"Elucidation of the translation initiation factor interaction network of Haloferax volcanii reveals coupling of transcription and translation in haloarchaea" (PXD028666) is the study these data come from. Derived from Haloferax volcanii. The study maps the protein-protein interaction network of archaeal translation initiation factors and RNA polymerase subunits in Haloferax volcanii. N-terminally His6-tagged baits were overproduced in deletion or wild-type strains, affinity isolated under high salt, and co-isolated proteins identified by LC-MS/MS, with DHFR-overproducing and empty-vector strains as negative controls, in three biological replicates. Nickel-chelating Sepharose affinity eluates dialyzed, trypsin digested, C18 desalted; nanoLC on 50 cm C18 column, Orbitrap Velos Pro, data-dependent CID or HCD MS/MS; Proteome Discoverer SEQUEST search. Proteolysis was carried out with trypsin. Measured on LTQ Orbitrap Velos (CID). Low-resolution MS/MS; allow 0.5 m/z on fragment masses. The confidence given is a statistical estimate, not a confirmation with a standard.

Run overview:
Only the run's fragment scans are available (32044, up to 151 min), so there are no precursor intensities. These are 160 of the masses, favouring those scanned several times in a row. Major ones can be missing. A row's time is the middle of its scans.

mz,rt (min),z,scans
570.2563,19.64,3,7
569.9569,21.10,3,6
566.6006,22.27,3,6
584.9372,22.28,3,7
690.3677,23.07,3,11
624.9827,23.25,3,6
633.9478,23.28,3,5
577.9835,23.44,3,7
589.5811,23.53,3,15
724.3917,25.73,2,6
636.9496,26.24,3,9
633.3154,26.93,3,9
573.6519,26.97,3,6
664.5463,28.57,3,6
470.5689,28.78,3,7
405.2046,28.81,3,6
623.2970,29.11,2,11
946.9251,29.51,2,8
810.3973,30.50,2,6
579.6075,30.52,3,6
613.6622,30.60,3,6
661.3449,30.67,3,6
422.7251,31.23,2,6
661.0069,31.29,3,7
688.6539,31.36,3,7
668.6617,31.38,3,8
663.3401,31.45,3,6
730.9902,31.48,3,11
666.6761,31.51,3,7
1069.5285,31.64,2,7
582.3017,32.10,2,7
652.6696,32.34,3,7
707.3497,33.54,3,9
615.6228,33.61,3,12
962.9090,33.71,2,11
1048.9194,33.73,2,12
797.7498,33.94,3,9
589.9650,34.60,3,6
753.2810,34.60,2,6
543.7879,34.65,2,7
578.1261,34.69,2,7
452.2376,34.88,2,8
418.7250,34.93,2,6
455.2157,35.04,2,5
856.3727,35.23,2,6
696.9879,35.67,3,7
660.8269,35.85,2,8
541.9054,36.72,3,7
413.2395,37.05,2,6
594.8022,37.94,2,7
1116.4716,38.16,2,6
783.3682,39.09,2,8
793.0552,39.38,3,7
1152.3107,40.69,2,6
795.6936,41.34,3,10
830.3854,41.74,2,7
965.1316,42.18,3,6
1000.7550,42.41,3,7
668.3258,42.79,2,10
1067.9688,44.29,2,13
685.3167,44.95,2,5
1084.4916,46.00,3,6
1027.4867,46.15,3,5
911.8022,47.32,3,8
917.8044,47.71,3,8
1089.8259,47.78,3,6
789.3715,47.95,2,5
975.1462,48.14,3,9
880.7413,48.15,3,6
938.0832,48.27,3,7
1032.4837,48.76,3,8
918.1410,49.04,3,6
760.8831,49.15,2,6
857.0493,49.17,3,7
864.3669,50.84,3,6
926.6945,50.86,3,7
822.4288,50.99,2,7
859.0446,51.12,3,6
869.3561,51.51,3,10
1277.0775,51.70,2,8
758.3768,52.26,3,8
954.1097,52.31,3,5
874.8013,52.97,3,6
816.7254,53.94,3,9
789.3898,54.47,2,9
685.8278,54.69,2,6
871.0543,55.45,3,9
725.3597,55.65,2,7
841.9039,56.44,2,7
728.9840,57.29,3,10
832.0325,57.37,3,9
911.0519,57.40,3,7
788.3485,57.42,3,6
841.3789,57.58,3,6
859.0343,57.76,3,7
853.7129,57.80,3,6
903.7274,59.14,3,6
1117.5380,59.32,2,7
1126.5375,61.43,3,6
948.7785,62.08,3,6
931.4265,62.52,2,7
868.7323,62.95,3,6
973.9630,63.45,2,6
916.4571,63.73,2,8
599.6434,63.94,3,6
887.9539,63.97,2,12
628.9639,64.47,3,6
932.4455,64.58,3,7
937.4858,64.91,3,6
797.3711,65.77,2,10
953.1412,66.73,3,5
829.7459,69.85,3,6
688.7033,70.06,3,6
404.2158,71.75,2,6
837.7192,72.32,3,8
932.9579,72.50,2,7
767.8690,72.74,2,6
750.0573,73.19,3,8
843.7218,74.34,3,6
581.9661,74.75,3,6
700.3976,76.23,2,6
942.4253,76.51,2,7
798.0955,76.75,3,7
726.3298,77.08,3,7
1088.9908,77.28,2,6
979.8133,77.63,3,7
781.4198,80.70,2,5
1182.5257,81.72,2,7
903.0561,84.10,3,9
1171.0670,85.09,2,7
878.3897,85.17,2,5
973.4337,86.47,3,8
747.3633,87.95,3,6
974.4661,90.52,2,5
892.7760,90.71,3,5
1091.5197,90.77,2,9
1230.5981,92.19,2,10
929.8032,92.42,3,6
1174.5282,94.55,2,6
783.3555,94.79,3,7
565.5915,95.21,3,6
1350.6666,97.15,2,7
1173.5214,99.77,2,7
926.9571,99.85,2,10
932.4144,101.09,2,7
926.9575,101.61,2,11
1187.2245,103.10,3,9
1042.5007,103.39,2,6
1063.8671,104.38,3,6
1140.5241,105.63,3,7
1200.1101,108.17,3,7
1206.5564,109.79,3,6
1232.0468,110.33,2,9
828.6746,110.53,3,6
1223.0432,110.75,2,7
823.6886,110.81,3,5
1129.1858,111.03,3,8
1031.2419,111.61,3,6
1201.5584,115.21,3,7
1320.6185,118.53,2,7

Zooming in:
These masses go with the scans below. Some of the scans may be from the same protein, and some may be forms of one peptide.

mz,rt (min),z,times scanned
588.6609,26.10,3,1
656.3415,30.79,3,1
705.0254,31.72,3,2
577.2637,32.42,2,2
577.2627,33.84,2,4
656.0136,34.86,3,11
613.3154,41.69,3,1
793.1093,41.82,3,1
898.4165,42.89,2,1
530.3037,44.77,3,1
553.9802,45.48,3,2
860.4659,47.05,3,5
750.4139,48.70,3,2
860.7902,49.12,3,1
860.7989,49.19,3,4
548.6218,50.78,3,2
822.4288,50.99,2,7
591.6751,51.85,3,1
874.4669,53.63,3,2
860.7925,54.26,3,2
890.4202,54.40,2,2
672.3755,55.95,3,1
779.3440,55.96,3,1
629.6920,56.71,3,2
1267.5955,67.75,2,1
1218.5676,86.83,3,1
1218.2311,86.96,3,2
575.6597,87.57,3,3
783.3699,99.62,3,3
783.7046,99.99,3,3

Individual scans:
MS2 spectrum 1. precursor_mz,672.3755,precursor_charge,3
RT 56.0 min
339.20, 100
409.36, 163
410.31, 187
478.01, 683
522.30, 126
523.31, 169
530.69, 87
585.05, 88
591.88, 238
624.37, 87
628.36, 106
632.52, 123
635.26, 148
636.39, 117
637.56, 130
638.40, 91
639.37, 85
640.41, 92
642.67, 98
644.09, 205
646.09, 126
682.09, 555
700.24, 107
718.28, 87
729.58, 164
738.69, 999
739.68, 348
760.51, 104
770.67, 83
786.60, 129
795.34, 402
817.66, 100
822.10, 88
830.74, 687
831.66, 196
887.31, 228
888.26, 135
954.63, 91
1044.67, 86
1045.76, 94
Assignments: 632.52 y6, 760.51 y7 +K, 817.66 y8 +G, 954.63 y9 +H, 478.01 y9^2, 585.05 y11^2 +VD, 682.09 y13^2 +GH, 738.69 y14^2 +I, 795.34 y15^2 +I, 830.74 y16^2 +A, 887.31 y17^2 +L, 628.36 b12^2, 786.60 b15^2 +KST, 339.20 b3-NH3, 523.31 b5-NH3, 409.36 y8^2 or b4-H2O, 522.30 b5-H2O or b10-H2O^2
Top candidate: QNLAIIGHVDHGKSTLVGR
Estimated confidence: confident
Competing matches: none found

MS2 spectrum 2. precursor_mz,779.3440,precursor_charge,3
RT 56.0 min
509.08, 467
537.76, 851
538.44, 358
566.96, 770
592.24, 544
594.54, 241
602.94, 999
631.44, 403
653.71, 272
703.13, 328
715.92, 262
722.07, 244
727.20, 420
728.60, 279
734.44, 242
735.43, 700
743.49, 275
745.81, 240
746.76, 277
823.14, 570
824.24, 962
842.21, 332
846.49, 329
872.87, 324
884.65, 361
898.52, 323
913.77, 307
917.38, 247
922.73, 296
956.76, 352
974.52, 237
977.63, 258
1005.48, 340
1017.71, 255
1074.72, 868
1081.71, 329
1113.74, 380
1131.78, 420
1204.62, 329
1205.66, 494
Assignments: 592.24 y5, 977.63 y9, 1074.72 y10 +P, 537.76 y10^2, 1131.78 y11 +G, 1005.48 b8, 1205.66 b10 +EA, 872.87 b16^2, 1081.71 b20^2, 594.54 b10-H2O^2
Top candidate: EM[+15.9949]HHEEVPEAGPGDNVGFNVR
Estimated confidence: tentative
Competing matches: none found

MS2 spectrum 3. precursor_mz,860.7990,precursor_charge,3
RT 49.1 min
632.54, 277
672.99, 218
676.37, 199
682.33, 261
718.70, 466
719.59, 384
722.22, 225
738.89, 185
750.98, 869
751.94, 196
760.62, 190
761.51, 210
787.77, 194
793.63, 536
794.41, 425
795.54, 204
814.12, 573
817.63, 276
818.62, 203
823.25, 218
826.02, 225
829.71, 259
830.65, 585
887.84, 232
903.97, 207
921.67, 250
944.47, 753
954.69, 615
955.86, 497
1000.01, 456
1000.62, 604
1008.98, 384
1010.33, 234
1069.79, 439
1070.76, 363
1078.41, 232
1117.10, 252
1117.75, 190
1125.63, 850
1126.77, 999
Assignments: nothing assigned
Top candidate: not identified

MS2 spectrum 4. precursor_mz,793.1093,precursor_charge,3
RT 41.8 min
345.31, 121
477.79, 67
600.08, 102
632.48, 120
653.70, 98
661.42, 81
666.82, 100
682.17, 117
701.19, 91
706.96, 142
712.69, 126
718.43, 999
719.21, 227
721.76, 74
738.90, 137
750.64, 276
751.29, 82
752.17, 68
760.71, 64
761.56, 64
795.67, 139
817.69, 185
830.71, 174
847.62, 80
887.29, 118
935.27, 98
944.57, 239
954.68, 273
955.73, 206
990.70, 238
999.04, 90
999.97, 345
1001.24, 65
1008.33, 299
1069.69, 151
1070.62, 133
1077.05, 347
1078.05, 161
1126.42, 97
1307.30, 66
Relative to scan 1, the neutral mass is about 362.20 Da heavier. Recurring here: scan 1's y7, y8, y9, y9^2, y13^2, y14^2, y16^2 and y17^2.
Assignments: 632.48 y6, 760.71 y7 +K, 817.69 y8 +G, 954.68 y9 +H, 477.79 y9^2, 1069.69 y10 +D, 653.70 y12^2 +HV, 682.17 y13^2 +G, 738.90 y14^2 +I, 830.71 y16^2 +AI, 887.29 y17^2 +L, 1008.33 y19^2 +QN, 1077.05 y20^2 +H, 750.64 y21^3 +P, 712.69 b13^2, 935.27 y18-H2O^2, 345.31 b3-H2O, 761.56 a7, 718.43 b6 or y20^3, 955.73 y9 iso1
Top candidate: KPHQNLAIIGHVDHGKSTLVGR
Estimated confidence: confident
Competing matches: none found

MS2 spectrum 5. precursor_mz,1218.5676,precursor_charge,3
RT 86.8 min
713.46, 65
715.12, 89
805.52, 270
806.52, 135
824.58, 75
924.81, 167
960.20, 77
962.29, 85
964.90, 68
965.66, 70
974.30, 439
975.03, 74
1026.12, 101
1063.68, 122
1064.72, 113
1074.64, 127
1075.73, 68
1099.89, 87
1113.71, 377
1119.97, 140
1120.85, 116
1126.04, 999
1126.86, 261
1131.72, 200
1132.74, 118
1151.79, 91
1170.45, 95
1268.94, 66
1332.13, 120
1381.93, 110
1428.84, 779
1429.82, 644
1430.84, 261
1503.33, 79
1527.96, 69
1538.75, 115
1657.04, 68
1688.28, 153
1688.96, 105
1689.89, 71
Assignments: nothing assigned
Top candidate: unassigned

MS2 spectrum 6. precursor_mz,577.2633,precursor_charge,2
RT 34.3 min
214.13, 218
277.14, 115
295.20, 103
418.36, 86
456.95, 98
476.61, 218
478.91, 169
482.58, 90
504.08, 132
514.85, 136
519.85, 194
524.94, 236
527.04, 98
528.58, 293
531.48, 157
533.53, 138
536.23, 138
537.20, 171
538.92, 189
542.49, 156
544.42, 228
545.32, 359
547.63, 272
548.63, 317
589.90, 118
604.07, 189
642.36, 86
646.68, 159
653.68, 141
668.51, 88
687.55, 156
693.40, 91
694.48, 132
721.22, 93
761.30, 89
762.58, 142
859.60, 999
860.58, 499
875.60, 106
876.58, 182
Assignments: 762.58 y8, 859.60 y9 +P, 504.08 y10^2 +M[+15.9949], 295.20 b2 +FM[+15.9949], 277.14 b2-H2O, 860.58 y9 iso1
Top candidate: FM[+15.9949]PSDAGGEVK
Estimated confidence: fairly confident
Competing matches: none found

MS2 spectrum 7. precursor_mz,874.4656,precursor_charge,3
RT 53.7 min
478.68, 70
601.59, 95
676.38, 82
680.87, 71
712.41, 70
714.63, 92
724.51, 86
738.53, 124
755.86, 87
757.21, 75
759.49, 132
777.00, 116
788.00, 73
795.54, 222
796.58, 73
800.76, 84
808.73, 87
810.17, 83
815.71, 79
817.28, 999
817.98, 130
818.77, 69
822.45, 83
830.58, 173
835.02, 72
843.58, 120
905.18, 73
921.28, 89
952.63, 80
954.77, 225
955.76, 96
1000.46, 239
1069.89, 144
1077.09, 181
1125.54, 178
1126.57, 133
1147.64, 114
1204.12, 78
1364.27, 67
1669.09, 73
Relative to scan 4, the neutral mass is about 244.07 Da heavier. Recurring here: that scan's y8, y9, y10, y14^2, y16^2 and y20^2.
Assignments: 817.98 y8, 954.77 y9 +H, 1069.89 y10 +D, 738.53 y14^2, 830.58 y16^2 +AI, 1077.09 y20^2, 1125.54 y21^2 +P, 777.00 b14^2, 800.76 y8-NH3, 955.76 y9 iso1
Top candidate: [+42.0106]-SDKPHQNLAIIGHVDHGKSTLVGR
Estimated confidence: fairly confident
Competing matches: none found

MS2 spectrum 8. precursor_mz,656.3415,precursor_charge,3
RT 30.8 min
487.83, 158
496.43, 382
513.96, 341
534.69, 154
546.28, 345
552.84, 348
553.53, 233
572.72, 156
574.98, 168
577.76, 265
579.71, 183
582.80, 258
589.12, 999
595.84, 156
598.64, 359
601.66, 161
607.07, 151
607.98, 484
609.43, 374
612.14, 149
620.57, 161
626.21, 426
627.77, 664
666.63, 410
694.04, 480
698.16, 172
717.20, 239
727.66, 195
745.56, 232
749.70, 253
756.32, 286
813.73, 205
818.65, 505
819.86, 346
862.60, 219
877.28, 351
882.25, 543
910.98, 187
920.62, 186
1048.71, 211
Assignments: 862.60 y8, 513.96 y14^3, 553.53 b10^2, 756.32 b14^2, 910.98 b17^2 +DHG, 607.98 b17^3, 589.12 y16^3 or b16^3
Top candidate: SDKPHQN[+0.9840]LAIIGHVDHGK
Estimated confidence: tentative
Competing matches: SDKPHQ[+0.9840]NLAIIGHVDHGK - doubtful; SDKPHQNLAIIGHVDHGK via the M+1 peak - doubtful

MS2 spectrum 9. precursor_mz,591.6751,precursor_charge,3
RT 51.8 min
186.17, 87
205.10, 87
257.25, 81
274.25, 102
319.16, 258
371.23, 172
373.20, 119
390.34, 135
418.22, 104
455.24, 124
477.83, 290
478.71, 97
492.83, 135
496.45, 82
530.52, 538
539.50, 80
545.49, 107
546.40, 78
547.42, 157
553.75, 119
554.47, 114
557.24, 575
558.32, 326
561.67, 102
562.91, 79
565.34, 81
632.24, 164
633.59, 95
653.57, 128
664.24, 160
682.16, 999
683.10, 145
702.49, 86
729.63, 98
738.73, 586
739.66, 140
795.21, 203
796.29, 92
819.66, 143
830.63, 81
Relative to scan 1, this peptide measures about 242.10 Da lighter. The peaks in common include scan 1's y9^2, y13^2, y14^2, y15^2 and y16^2.
Assignments: 545.49 y5, 477.83 y9^2, 319.16 y9^3, 653.57 y12^2 +HVD, 682.16 y13^2 +G, 455.24 y13^3, 738.73 y14^2 +I, 492.83 y14^3, 795.21 y15^2 +I, 530.52 y15^3, 830.63 y16^2 +A, 819.66 b8
Top candidate: LAIIGHVDHGKSTLVGR
Estimated confidence: confident
Competing matches: none found

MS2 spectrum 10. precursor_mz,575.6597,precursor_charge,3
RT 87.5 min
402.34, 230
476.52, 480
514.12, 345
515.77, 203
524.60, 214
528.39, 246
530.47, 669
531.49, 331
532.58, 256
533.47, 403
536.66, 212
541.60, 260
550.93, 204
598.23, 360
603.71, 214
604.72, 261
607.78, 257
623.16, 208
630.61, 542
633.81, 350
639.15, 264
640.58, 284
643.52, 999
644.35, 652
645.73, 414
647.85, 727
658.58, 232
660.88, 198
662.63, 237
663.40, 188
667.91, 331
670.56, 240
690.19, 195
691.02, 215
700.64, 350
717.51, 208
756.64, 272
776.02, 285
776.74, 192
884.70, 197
Assignments: 402.34 y3 +QVR, 530.47 y4 +Q, 643.52 y5 +L, 756.64 y6 +L, 884.70 y7 +Q, 662.63 b11^2, 776.02 b13^2 +QV
Top candidate: QVKEEVQQLLQQVR
Estimated confidence: fairly confident
Competing matches: none found

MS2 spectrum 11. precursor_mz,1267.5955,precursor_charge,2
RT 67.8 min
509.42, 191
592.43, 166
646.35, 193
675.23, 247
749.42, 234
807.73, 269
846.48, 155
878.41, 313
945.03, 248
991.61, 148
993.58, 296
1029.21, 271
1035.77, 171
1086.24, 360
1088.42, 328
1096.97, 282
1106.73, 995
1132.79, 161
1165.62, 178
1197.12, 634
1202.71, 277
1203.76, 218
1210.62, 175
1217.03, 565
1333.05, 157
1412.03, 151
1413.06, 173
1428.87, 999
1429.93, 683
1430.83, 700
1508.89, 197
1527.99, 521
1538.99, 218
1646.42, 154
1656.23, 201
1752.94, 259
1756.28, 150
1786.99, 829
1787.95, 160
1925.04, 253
Assignments: 592.43 y5, 1202.71 y12, 1428.87 y14 +PE, 1527.99 y15 +V, 1217.03 y22^2, 749.42 b6, 878.41 b7 +E, 1106.73 b9 +EV, 1925.04 b18-H2O, 1429.93 y14 iso1
Top candidate: TIEMHHEEVPEAGPGDNVGFNVR
Estimated confidence: fairly confident
Competing matches: none found

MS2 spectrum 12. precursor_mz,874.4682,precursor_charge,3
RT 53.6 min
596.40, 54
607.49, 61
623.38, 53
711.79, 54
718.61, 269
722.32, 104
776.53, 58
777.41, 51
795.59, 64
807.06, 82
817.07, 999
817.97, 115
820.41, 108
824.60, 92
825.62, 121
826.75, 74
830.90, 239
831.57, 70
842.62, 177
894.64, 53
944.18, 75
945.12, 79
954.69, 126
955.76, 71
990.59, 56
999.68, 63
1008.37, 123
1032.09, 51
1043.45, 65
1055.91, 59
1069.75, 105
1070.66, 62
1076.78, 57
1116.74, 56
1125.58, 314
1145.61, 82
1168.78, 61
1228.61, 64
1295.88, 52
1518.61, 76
Same precursor as scan 7 and at about the same time. The peaks in common include scan 7's y9, y10, y16^2, y20^2 and y21^2.
Assignments: 954.69 y9, 1069.75 y10 +D, 1168.78 y11 +V, 830.90 y16^2, 944.18 y18^2 +NL, 1008.37 y19^2 +Q, 1076.78 y20^2 +H, 1125.58 y21^2 +P, 607.49 b5, 825.62 b15-H2O^2 or y23-H2O^3, 955.76 y9 iso1, 1070.66 y10 iso1
Top candidate: [+42.0106]-SDKPHQNLAIIGHVDHGKSTLVGR
Estimated confidence: fairly confident
Competing matches: none found

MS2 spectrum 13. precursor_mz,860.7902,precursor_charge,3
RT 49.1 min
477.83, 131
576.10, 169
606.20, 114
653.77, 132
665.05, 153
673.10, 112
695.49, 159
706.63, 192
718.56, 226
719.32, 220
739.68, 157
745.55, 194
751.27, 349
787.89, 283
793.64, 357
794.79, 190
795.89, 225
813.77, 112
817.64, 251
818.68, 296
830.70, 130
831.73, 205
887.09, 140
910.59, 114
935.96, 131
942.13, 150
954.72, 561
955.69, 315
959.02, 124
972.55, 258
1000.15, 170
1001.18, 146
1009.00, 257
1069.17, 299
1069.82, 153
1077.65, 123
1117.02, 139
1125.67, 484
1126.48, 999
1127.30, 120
Relative to scan 7, this peptide measures about 41.03 Da lighter. The peaks in common include scan 7's y8, y9, y10 and y16^2.
Assignments: 817.64 y8, 954.72 y9 +H, 1069.82 y10 +D, 653.77 y12^2 +HV, 830.70 y16^2, 887.09 y17^2 +L, 1009.00 y19^2 +QN[+0.9840], 793.64 y22^3 +KPH, 1069.17 b20^2, 673.10 y19^3 or y13-H2O^2, 1125.67 b21^2 or y21^2, 955.69 y9 iso1
Top candidate: SDKPHQN[+0.9840]LAIIGHVDHGKSTLVGR
Estimated confidence: tentative
Competing matches: SDKPHQ[+0.9840]NLAIIGHVDHGKSTLVGR - doubtful
These differ only in where the modification sits.

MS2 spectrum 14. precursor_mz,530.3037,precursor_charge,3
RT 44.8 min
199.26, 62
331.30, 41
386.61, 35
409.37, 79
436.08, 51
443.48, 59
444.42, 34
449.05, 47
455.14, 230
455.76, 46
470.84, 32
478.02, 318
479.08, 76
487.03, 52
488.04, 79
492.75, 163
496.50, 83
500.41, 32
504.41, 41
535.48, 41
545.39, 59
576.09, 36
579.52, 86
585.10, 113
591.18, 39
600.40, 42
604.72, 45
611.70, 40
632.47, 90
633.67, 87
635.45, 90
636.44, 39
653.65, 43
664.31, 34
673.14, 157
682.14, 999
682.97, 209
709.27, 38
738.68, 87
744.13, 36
Against scan 9, the neutral mass is about 184.11 Da lighter. Shared peaks include scan 9's y5, y9^2, y12^2, y13^2, y13^3, y14^2 and y14^3. Moved by the same mass: scan 9's b8 to 635.45 (b6 here).
Assignments: 331.30 y3 +VGR, 545.39 y5 +TL, 632.47 y6 +S, 409.37 y8^2 +GK, 478.02 y9^2 +H, 535.48 y10^2 +D, 585.10 y11^2 +V, 653.65 y12^2 +H, 682.14 y13^2 +G, 455.14 y13^3, 738.68 y14^2 +I, 492.75 y14^3, 635.45 b6, 673.14 y13-H2O^2, 199.26 a2, 636.44 b6 iso1
Top candidate: IIGHVDHGKSTLVGR
Estimated confidence: confident
Competing matches: none found

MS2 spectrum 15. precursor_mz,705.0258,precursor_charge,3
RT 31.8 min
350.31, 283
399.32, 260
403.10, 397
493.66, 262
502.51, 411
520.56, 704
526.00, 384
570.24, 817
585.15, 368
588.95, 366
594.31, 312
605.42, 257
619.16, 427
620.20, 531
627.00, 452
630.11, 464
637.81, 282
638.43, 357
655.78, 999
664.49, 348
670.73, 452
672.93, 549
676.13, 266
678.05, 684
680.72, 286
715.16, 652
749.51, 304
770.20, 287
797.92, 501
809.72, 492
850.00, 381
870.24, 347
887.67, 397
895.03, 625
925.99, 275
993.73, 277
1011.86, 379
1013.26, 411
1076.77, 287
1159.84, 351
Assignments: 749.51 y7, 1159.84 y11, 770.20 y14^2 +HQN, 588.95 y16^3 +KP, 350.31 b3 +M[+15.9949]SD, 570.24 b10^2, 520.56 b14^3, 637.81 y12^2 or b17^3
Top candidate: M[+15.9949]SDKPHQNLAIIGHVDHGK
Estimated confidence: fairly confident
Competing matches: none found

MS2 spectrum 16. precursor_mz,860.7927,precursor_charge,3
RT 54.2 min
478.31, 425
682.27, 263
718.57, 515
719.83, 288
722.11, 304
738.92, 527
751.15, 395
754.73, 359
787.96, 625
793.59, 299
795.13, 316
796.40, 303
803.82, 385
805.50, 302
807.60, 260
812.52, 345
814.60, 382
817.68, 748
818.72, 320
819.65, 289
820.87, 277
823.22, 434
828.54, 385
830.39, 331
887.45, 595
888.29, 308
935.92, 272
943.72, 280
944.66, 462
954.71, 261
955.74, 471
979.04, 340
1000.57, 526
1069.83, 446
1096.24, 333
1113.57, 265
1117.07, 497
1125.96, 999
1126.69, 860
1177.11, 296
Assignments: nothing assigned
Top candidate: unknown

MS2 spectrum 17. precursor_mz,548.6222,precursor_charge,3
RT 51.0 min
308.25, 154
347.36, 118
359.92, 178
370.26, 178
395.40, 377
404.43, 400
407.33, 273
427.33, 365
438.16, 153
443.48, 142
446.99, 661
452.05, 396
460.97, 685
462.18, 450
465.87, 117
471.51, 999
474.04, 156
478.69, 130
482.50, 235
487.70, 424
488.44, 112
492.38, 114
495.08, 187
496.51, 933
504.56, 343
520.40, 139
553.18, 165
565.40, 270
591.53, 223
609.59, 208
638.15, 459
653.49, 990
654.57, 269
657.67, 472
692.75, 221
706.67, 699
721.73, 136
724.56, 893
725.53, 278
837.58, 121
Assignments: 370.26 y3 +HVD, 427.33 y4 +G, 653.49 y6 +II, 724.56 y7 +A, 837.58 y8 +L, 657.67 y12^2, 721.73 y13^2 +K, 565.40 b5, 347.36 b6^2 +Q, 404.43 b7^2 +N, 460.97 b8^2 +L, 496.51 b9^2 +A, 553.18 b10^2 +I, 609.59 b11^2 +I, 638.15 b12^2 +G, 706.67 b13^2 +H, 471.51 b13^3, 504.56 b14^3 +V, 654.57 y6 iso1, 725.53 y7 iso1
Top candidate: SDKPHQNLAIIGHVD
Estimated confidence: confident
Competing matches: none found

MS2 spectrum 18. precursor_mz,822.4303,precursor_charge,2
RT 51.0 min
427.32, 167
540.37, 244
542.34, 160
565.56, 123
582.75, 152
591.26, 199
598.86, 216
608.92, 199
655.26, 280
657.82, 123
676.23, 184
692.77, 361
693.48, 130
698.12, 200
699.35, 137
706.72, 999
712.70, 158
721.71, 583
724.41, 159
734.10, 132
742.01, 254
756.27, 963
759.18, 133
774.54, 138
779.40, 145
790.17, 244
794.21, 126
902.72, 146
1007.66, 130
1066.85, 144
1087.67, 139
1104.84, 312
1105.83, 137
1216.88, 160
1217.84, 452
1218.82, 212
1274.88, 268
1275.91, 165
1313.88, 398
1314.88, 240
Same neutral mass as scan 17, in a different charge state and at about the same time. Shared peaks include that scan's b5, b13^2, y4, y7 and y13^2.
Assignments: 427.32 y4, 540.37 y5 +I, 724.41 y7 +AI, 1216.88 y11, 608.92 y11^2, 1313.88 y12 +P, 721.71 y13^2 +K, 565.56 b5, 693.48 b6 +Q, 1104.84 b10, 1217.84 b11 +I, 1274.88 b12 +G, 706.72 b13^2 +H, 756.27 b14^2 +V, 712.70 y13-H2O^2, 1087.67 b10-NH3, 1105.83 b10 iso1, 1218.82 b11 iso1, 1275.91 b12 iso1, 1314.88 y12 iso1
Top candidate: SDKPHQNLAIIGHVD
Estimated confidence: confident
Competing matches: none found

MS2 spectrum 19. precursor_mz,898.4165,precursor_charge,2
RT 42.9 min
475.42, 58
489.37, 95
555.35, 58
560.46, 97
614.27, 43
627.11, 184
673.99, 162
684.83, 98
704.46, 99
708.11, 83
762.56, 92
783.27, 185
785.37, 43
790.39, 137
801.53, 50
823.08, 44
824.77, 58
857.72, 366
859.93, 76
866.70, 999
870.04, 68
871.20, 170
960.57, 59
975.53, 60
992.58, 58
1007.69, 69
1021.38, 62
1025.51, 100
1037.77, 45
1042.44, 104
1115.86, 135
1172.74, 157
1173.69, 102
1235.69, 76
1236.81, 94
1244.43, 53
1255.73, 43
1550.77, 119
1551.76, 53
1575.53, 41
Assignments: 489.37 y5, 560.46 y6 +A, 790.39 b7, 1236.81 b11, 1550.77 b15, 762.56 y8 or a7, 1551.76 b15 iso1
Top candidate: TGDNVRFM[+15.9949]PSDAGGEVK
Estimated confidence: fairly confident
Competing matches: none found

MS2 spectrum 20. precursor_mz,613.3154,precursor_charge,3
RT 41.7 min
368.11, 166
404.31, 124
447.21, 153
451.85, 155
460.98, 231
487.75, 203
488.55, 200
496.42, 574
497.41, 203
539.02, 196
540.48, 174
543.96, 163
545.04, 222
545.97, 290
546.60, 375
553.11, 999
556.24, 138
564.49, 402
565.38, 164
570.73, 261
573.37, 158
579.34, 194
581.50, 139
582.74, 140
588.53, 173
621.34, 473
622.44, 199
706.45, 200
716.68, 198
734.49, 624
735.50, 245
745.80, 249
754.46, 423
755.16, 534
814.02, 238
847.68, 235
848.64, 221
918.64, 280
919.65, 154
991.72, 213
Compared with scan 18, the neutral mass is about 194.08 Da heavier. Shifted by that mass: that scan's y4 to 621.34 (y6 here), y5 to 734.49 (y7 here), y7 to 918.64 (y9 here).
Assignments: 564.49 y5, 621.34 y6 +G, 734.49 y7 +I, 368.11 y7^2, 847.68 y8 +I, 918.64 y9 +A, 573.37 y11^2 +NL, 754.46 y14^2 +PHQ, 404.31 b7^2, 460.98 b8^2 +L, 991.72 b9 +A, 496.42 b9^2, 553.11 b10^2 +I, 543.96 b10-H2O^2, 622.44 y6 iso1, 735.50 y7 iso1, 919.65 y9 iso1
Top candidate: SDKPHQNLAIIGHVDHG
Estimated confidence: confident
Competing matches: none found

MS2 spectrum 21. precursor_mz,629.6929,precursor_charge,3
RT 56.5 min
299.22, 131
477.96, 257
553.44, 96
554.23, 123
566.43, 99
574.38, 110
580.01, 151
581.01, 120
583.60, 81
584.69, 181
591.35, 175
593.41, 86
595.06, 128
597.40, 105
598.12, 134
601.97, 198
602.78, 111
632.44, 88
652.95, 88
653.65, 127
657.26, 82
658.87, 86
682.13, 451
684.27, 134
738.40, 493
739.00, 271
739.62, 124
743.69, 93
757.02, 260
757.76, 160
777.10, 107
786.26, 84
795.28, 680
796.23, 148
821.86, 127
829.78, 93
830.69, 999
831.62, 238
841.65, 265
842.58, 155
Against scan 9, this peptide measures about 114.05 Da heavier. Recurring here: scan 9's y9^2, y12^2, y13^2, y14^2, y15^2 and y16^2.
Assignments: 632.44 y6, 477.96 y9^2 +HGK, 653.65 y12^2 +HVD, 682.13 y13^2 +G, 738.40 y14^2 +I, 795.28 y15^2 +I, 830.69 y16^2 +A, 299.22 b3 +NLA
Top candidate: NLAIIGHVDHGKSTLVGR
Estimated confidence: fairly confident
Competing matches: none found

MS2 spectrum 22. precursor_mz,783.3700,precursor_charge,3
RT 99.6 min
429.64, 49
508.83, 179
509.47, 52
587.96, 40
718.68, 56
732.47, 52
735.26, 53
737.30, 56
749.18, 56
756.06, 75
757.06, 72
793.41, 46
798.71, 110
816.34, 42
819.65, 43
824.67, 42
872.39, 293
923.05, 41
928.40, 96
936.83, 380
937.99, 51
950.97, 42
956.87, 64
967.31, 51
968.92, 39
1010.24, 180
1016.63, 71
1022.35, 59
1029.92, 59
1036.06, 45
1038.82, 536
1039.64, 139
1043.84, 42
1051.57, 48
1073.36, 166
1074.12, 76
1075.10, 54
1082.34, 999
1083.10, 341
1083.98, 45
Assignments: 1016.63 y8, 508.83 y8^2, 798.71 y13^2, 872.39 y14^2 +F, 936.83 y15^2 +E, 1010.24 y16^2 +F, 1038.82 y17^2 +G, 1082.34 y18^2 +S, 735.26 b7-H2O, 1073.36 y18-H2O^2 or y18-NH3^2
Top candidate: GKSGFEFAYVMDNLAEERER
Estimated confidence: fairly confident
Competing matches: none found

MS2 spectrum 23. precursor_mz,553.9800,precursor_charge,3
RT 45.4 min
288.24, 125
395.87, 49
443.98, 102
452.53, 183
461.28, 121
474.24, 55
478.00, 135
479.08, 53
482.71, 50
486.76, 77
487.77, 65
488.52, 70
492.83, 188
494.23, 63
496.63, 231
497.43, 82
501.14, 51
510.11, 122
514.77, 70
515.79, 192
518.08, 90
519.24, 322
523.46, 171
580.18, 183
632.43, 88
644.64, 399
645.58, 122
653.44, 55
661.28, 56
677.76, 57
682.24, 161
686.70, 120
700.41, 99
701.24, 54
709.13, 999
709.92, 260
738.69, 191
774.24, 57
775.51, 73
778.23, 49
Relative to scan 14, this peptide measures about 71.03 Da heavier. The peaks in common include scan 14's y6, y9^2, y12^2, y13^2, y14^2 and y14^3.
Assignments: 632.43 y6, 478.00 y9^2 +HGK, 653.44 y12^2 +HVD, 682.24 y13^2 +G, 738.69 y14^2 +I, 492.83 y14^3, 514.77 b10^2, 644.64 y12-H2O^2, 474.24 b5-H2O
Top candidate: AIIGHVDHGKSTLVGR
Estimated confidence: leaning
Competing matches: none found

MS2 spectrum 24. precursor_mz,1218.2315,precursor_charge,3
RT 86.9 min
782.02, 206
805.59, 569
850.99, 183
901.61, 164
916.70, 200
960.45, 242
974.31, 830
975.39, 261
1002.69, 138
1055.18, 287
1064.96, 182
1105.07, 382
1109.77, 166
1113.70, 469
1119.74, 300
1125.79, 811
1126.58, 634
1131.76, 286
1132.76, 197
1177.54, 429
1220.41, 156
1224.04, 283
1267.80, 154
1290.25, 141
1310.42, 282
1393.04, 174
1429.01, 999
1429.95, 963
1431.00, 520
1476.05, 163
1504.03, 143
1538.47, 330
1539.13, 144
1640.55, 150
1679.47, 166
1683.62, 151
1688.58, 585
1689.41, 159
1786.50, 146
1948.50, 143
Assignments: 805.59 y7, 1131.76 y11, 1429.01 y14 +PEA, 1267.80 y23^2, 1538.47 y29^2, 1125.79 y32^3 +PSD, 1119.74 b11, 1290.25 b24^2, 1132.76 y11 iso1, 1429.95 y14 iso1
Top candidate: FMPSDAGGEVKTIEMHHEEVPEAGPGDNVGFNVR
Estimated confidence: tentative
Competing matches: none found

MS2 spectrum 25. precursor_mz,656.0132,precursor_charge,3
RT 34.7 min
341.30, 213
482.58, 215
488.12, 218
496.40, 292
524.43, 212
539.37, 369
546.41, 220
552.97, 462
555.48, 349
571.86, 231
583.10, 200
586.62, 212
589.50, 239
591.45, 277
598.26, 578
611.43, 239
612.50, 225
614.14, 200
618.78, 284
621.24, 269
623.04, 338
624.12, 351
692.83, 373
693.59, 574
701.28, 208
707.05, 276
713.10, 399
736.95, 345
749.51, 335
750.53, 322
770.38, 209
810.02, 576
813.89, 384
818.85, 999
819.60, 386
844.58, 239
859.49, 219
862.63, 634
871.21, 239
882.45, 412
Compared with scan 20, this peptide measures about 128.09 Da heavier. Shared peaks include scan 20's b9^2 and b10^2. Shifted by that mass, divided by the ion's charge: that scan's y6 to 749.51 (y7 here), y7 to 862.63 (y8 here), y14^2 to 818.85 (y15^2 here).
Assignments: 341.30 y3 +HGK, 555.48 y5 +VD, 749.51 y7 +GH, 862.63 y8 +I, 770.38 y14^2, 818.85 y15^2 +P, 546.41 y15^3, 693.59 b6, 496.40 b9^2 +NLA, 552.97 b10^2 +I, 813.89 b15^2, 844.58 y8-H2O, 882.45 b16^2 or y16^2
Top candidate: SDKPHQNLAIIGHVDHGK
Estimated confidence: confident
Competing matches: none found

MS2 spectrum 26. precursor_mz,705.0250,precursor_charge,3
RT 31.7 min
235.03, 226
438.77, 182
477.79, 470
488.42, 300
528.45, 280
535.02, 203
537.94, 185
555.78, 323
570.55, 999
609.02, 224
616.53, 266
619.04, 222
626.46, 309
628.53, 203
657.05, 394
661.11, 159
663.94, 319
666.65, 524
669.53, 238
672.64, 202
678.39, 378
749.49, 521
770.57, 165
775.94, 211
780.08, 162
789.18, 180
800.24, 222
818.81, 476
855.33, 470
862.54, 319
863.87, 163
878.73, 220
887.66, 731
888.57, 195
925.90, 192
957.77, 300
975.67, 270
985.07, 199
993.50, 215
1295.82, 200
Relative to scan 25, this peptide measures about 147.04 Da heavier. Shared peaks include scan 25's y7, y8 and y15^2. Shifted by that mass, divided by the ion's charge: that scan's b10^2 to 626.46 (b11^2 here).
Assignments: 749.49 y7, 862.54 y8 +I, 975.67 y9 +I, 488.42 y9^2, 818.81 y15^2, 235.03 b2 +M[+15.9949]S, 477.79 b8^2, 626.46 b11^2 +LAI, 780.08 b14^2 +IGH, 628.53 y12-H2O^2
Top candidate: M[+15.9949]SDKPHQNLAIIGHVDHGK
Estimated confidence: fairly confident
Competing matches: none found

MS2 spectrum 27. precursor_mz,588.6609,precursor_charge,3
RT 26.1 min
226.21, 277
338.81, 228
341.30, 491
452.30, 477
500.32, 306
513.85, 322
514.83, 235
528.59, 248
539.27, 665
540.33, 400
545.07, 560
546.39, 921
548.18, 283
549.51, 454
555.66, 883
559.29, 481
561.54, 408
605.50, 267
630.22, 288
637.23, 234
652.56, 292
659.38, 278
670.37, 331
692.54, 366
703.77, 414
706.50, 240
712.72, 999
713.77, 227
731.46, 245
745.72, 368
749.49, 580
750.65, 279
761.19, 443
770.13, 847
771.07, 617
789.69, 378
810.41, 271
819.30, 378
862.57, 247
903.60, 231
Relative to scan 25, the neutral mass is about 202.06 Da lighter. Shared peaks include that scan's y3, y7, y8, y14^2 and y15^3. Shifted by that mass, divided by the ion's charge: that scan's b15^2 to 712.72 (b13^2 here).
Assignments: 341.30 y3 +HGK, 692.54 y6 +HVD, 749.49 y7 +G, 862.57 y8 +I, 770.13 y14^2, 513.85 y14^3, 546.39 y15^3 +P, 226.21 b2 +KP, 605.50 b5 +HQN, 789.69 b7 +LA, 712.72 b13^2, 731.46 y7-H2O, 750.65 y7 iso1
Top candidate: KPHQNLAIIGHVDHGK
Estimated confidence: confident
Competing matches: none found

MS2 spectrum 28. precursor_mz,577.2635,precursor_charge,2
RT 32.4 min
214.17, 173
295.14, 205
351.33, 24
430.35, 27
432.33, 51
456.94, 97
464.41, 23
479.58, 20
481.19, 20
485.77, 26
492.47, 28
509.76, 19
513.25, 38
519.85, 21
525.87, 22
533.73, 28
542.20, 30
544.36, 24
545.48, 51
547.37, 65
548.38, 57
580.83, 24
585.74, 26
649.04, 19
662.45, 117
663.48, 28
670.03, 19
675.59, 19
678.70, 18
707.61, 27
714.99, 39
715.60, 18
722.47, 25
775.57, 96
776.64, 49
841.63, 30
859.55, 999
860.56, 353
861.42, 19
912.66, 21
Assignments: 432.33 y4, 859.55 y9, 430.35 y9^2, 295.14 b2 +FM[+15.9949], 722.47 b7, 841.63 y9-H2O, 860.56 y9 iso1
Top candidate: FM[+15.9949]PSDAGGEVK
Estimated confidence: fairly confident
Competing matches: none found

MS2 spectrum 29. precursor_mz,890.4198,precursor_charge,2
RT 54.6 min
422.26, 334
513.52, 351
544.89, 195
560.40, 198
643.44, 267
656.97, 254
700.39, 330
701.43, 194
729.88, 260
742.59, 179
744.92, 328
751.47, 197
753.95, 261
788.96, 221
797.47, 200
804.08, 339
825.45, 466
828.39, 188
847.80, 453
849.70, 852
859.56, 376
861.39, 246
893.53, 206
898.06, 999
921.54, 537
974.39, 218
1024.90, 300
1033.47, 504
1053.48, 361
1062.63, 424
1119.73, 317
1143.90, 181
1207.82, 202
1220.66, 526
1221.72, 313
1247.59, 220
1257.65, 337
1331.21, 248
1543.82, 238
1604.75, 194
Assignments: 560.40 y6, 859.56 y9 +PSD, 753.95 y14^2, 643.44 b6, 921.54 b8 +FM, 1220.66 b11 +PSD, 1604.75 y15-NH3, 893.53 a8, 1221.72 b11 iso1
Top candidate: TGDNVRFMPSDAGGEVK
Estimated confidence: fairly confident
Competing matches: none found

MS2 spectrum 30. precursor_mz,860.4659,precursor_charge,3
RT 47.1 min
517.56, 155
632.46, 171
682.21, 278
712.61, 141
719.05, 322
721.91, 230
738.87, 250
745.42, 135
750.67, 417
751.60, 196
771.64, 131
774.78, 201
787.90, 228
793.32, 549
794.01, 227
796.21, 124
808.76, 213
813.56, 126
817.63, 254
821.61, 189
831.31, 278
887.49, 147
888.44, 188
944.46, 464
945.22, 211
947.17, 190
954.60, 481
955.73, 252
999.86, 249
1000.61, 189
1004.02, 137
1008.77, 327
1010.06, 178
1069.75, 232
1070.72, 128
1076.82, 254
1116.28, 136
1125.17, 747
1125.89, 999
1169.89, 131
Relative to scan 7, the neutral mass is about 42.00 Da lighter. The peaks in common include that scan's y8, y9, y10, y14^2 and y20^2.
Assignments: 632.46 y6, 817.63 y8 +GK, 954.60 y9 +H, 1069.75 y10 +D, 682.21 y13^2 +GHV, 738.87 y14^2 +I, 887.49 y17^2 +LAI, 944.46 y18^2 +N, 1076.82 y20^2 +HQ, 793.32 y22^3 +KP, 813.56 b15^2, 750.67 y21^3 or b21^3, 1116.28 b21-H2O^2 or y21-H2O^2, 1125.17 b21^2 or y21^2, 955.73 y9 iso1, 1070.72 y10 iso1
Top candidate: SDKPHQNLAIIGHVDHGKSTLVGR
Estimated confidence: fairly confident
Competing matches: none found

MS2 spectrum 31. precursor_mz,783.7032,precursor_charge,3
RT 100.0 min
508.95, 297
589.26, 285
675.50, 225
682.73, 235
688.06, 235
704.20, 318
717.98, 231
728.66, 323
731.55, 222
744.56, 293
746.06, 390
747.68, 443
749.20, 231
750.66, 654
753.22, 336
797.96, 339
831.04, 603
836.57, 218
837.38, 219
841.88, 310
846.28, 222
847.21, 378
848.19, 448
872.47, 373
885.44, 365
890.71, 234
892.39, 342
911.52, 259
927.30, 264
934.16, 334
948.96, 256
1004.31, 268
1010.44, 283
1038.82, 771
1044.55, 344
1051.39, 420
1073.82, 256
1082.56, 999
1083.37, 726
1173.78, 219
Against scan 22, the neutral mass is about 1.00 Da heavier. Shared peaks include that scan's y14^2, y16^2, y17^2 and y18^2.
Assignments: 589.26 y4, 872.47 y14^2, 1010.44 y16^2 +FE, 1038.82 y17^2 +G, 1082.56 y18^2 +S, 753.22 b7, 682.73 b18^3
Top candidate: GKSGFEFAYVMDN[+0.9840]LAEERER
Estimated confidence: leaning
Competing matches: none found

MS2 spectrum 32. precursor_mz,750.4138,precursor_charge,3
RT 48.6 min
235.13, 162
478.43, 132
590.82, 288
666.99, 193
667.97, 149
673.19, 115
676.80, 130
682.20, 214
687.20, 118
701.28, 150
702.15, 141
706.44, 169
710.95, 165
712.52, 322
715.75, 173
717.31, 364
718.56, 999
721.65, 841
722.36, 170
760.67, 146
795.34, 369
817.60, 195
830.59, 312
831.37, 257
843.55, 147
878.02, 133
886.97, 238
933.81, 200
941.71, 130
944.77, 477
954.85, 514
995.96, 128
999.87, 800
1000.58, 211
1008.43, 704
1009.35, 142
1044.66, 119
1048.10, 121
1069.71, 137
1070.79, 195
Against scan 4, this peptide measures about 128.09 Da lighter. The peaks in common include scan 4's y7, y8, y9, y10, y13^2, y16^2, y17^2 and y19^2.
Assignments: 760.67 y7, 817.60 y8 +G, 954.85 y9 +H, 1069.71 y10 +D, 682.20 y13^2 +GHV, 795.34 y15^2 +II, 830.59 y16^2 +A, 886.97 y17^2 +L, 1008.43 y19^2 +QN, 718.56 y20^3 +H, 235.13 b2 +PH, 717.31 b13^2
Top candidate: PHQNLAIIGHVDHGKSTLVGR
Estimated confidence: confident
Competing matches: none found

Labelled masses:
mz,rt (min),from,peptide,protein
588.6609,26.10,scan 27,KPHQNLAIIGHVDHGK,tuf
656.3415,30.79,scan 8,SDKPHQN[+0.9840]LAIIGHVDHGK (only a guess),"tuf, if the peptide is right"
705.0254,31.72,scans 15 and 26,M[+15.9949]SDKPHQNLAIIGHVDHGK,tuf
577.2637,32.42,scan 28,FM[+15.9949]PSDAGGEVK,a variant or close relative of tuf
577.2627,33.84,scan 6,FM[+15.9949]PSDAGGEVK,a variant or close relative of tuf
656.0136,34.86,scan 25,SDKPHQNLAIIGHVDHGK,tuf
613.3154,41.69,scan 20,SDKPHQNLAIIGHVDHG,tuf
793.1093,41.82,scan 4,KPHQNLAIIGHVDHGKSTLVGR,tuf
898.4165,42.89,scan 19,TGDNVRFM[+15.9949]PSDAGGEVK,a variant or close relative of tuf
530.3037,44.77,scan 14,IIGHVDHGKSTLVGR,tuf
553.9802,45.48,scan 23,AIIGHVDHGKSTLVGR (uncertain),"tuf, if the peptide is right"
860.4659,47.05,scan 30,SDKPHQNLAIIGHVDHGKSTLVGR,tuf
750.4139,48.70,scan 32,PHQNLAIIGHVDHGKSTLVGR,tuf
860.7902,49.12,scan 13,SDKPHQN[+0.9840]LAIIGHVDHGKSTLVGR (site uncertain),tuf
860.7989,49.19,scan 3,unknown,-
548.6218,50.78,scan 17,SDKPHQNLAIIGHVD,tuf
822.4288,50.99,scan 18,SDKPHQNLAIIGHVD,tuf
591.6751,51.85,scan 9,LAIIGHVDHGKSTLVGR,tuf
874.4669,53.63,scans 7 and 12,[+42.0106]-SDKPHQNLAIIGHVDHGKSTLVGR,tuf
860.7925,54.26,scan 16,unknown,-
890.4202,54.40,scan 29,TGDNVRFMPSDAGGEVK,a variant or close relative of tuf
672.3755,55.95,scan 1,QNLAIIGHVDHGKSTLVGR,tuf
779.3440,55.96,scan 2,EM[+15.9949]HHEEVPEAGPGDNVGFNVR (uncertain),"a variant or close relative of tuf, if the peptide is right"
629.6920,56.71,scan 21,NLAIIGHVDHGKSTLVGR,tuf
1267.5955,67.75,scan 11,TIEMHHEEVPEAGPGDNVGFNVR,a variant or close relative of tuf
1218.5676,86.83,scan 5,unknown,-
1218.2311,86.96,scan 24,FMPSDAGGEVKTIEMHHEEVPEAGPGDNVGFNVR (uncertain),"a variant or close relative of tuf, if the peptide is right"
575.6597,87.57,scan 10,QVKEEVQQLLQQVR,a variant or close relative of tuf
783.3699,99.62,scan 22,GKSGFEFAYVMDNLAEERER,a variant or close relative of tuf
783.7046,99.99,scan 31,GKSGFEFAYVMDN[+0.9840]LAEERER (uncertain),"a variant or close relative of tuf, if the peptide is right"

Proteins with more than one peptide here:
- Scans 1, 4, 6, 7, 9, 10, 11, 12, 13, 14, 15, 17, 18, 19, 20, 21, 22, 25, 26, 27, 28, 29, 30 and 32: 17 peptides of Elongation factor 1-alpha (tuf, A0A6C0USX6) or of its close relatives. Scans 2, 8, 23, 24 and 31 may belong here too.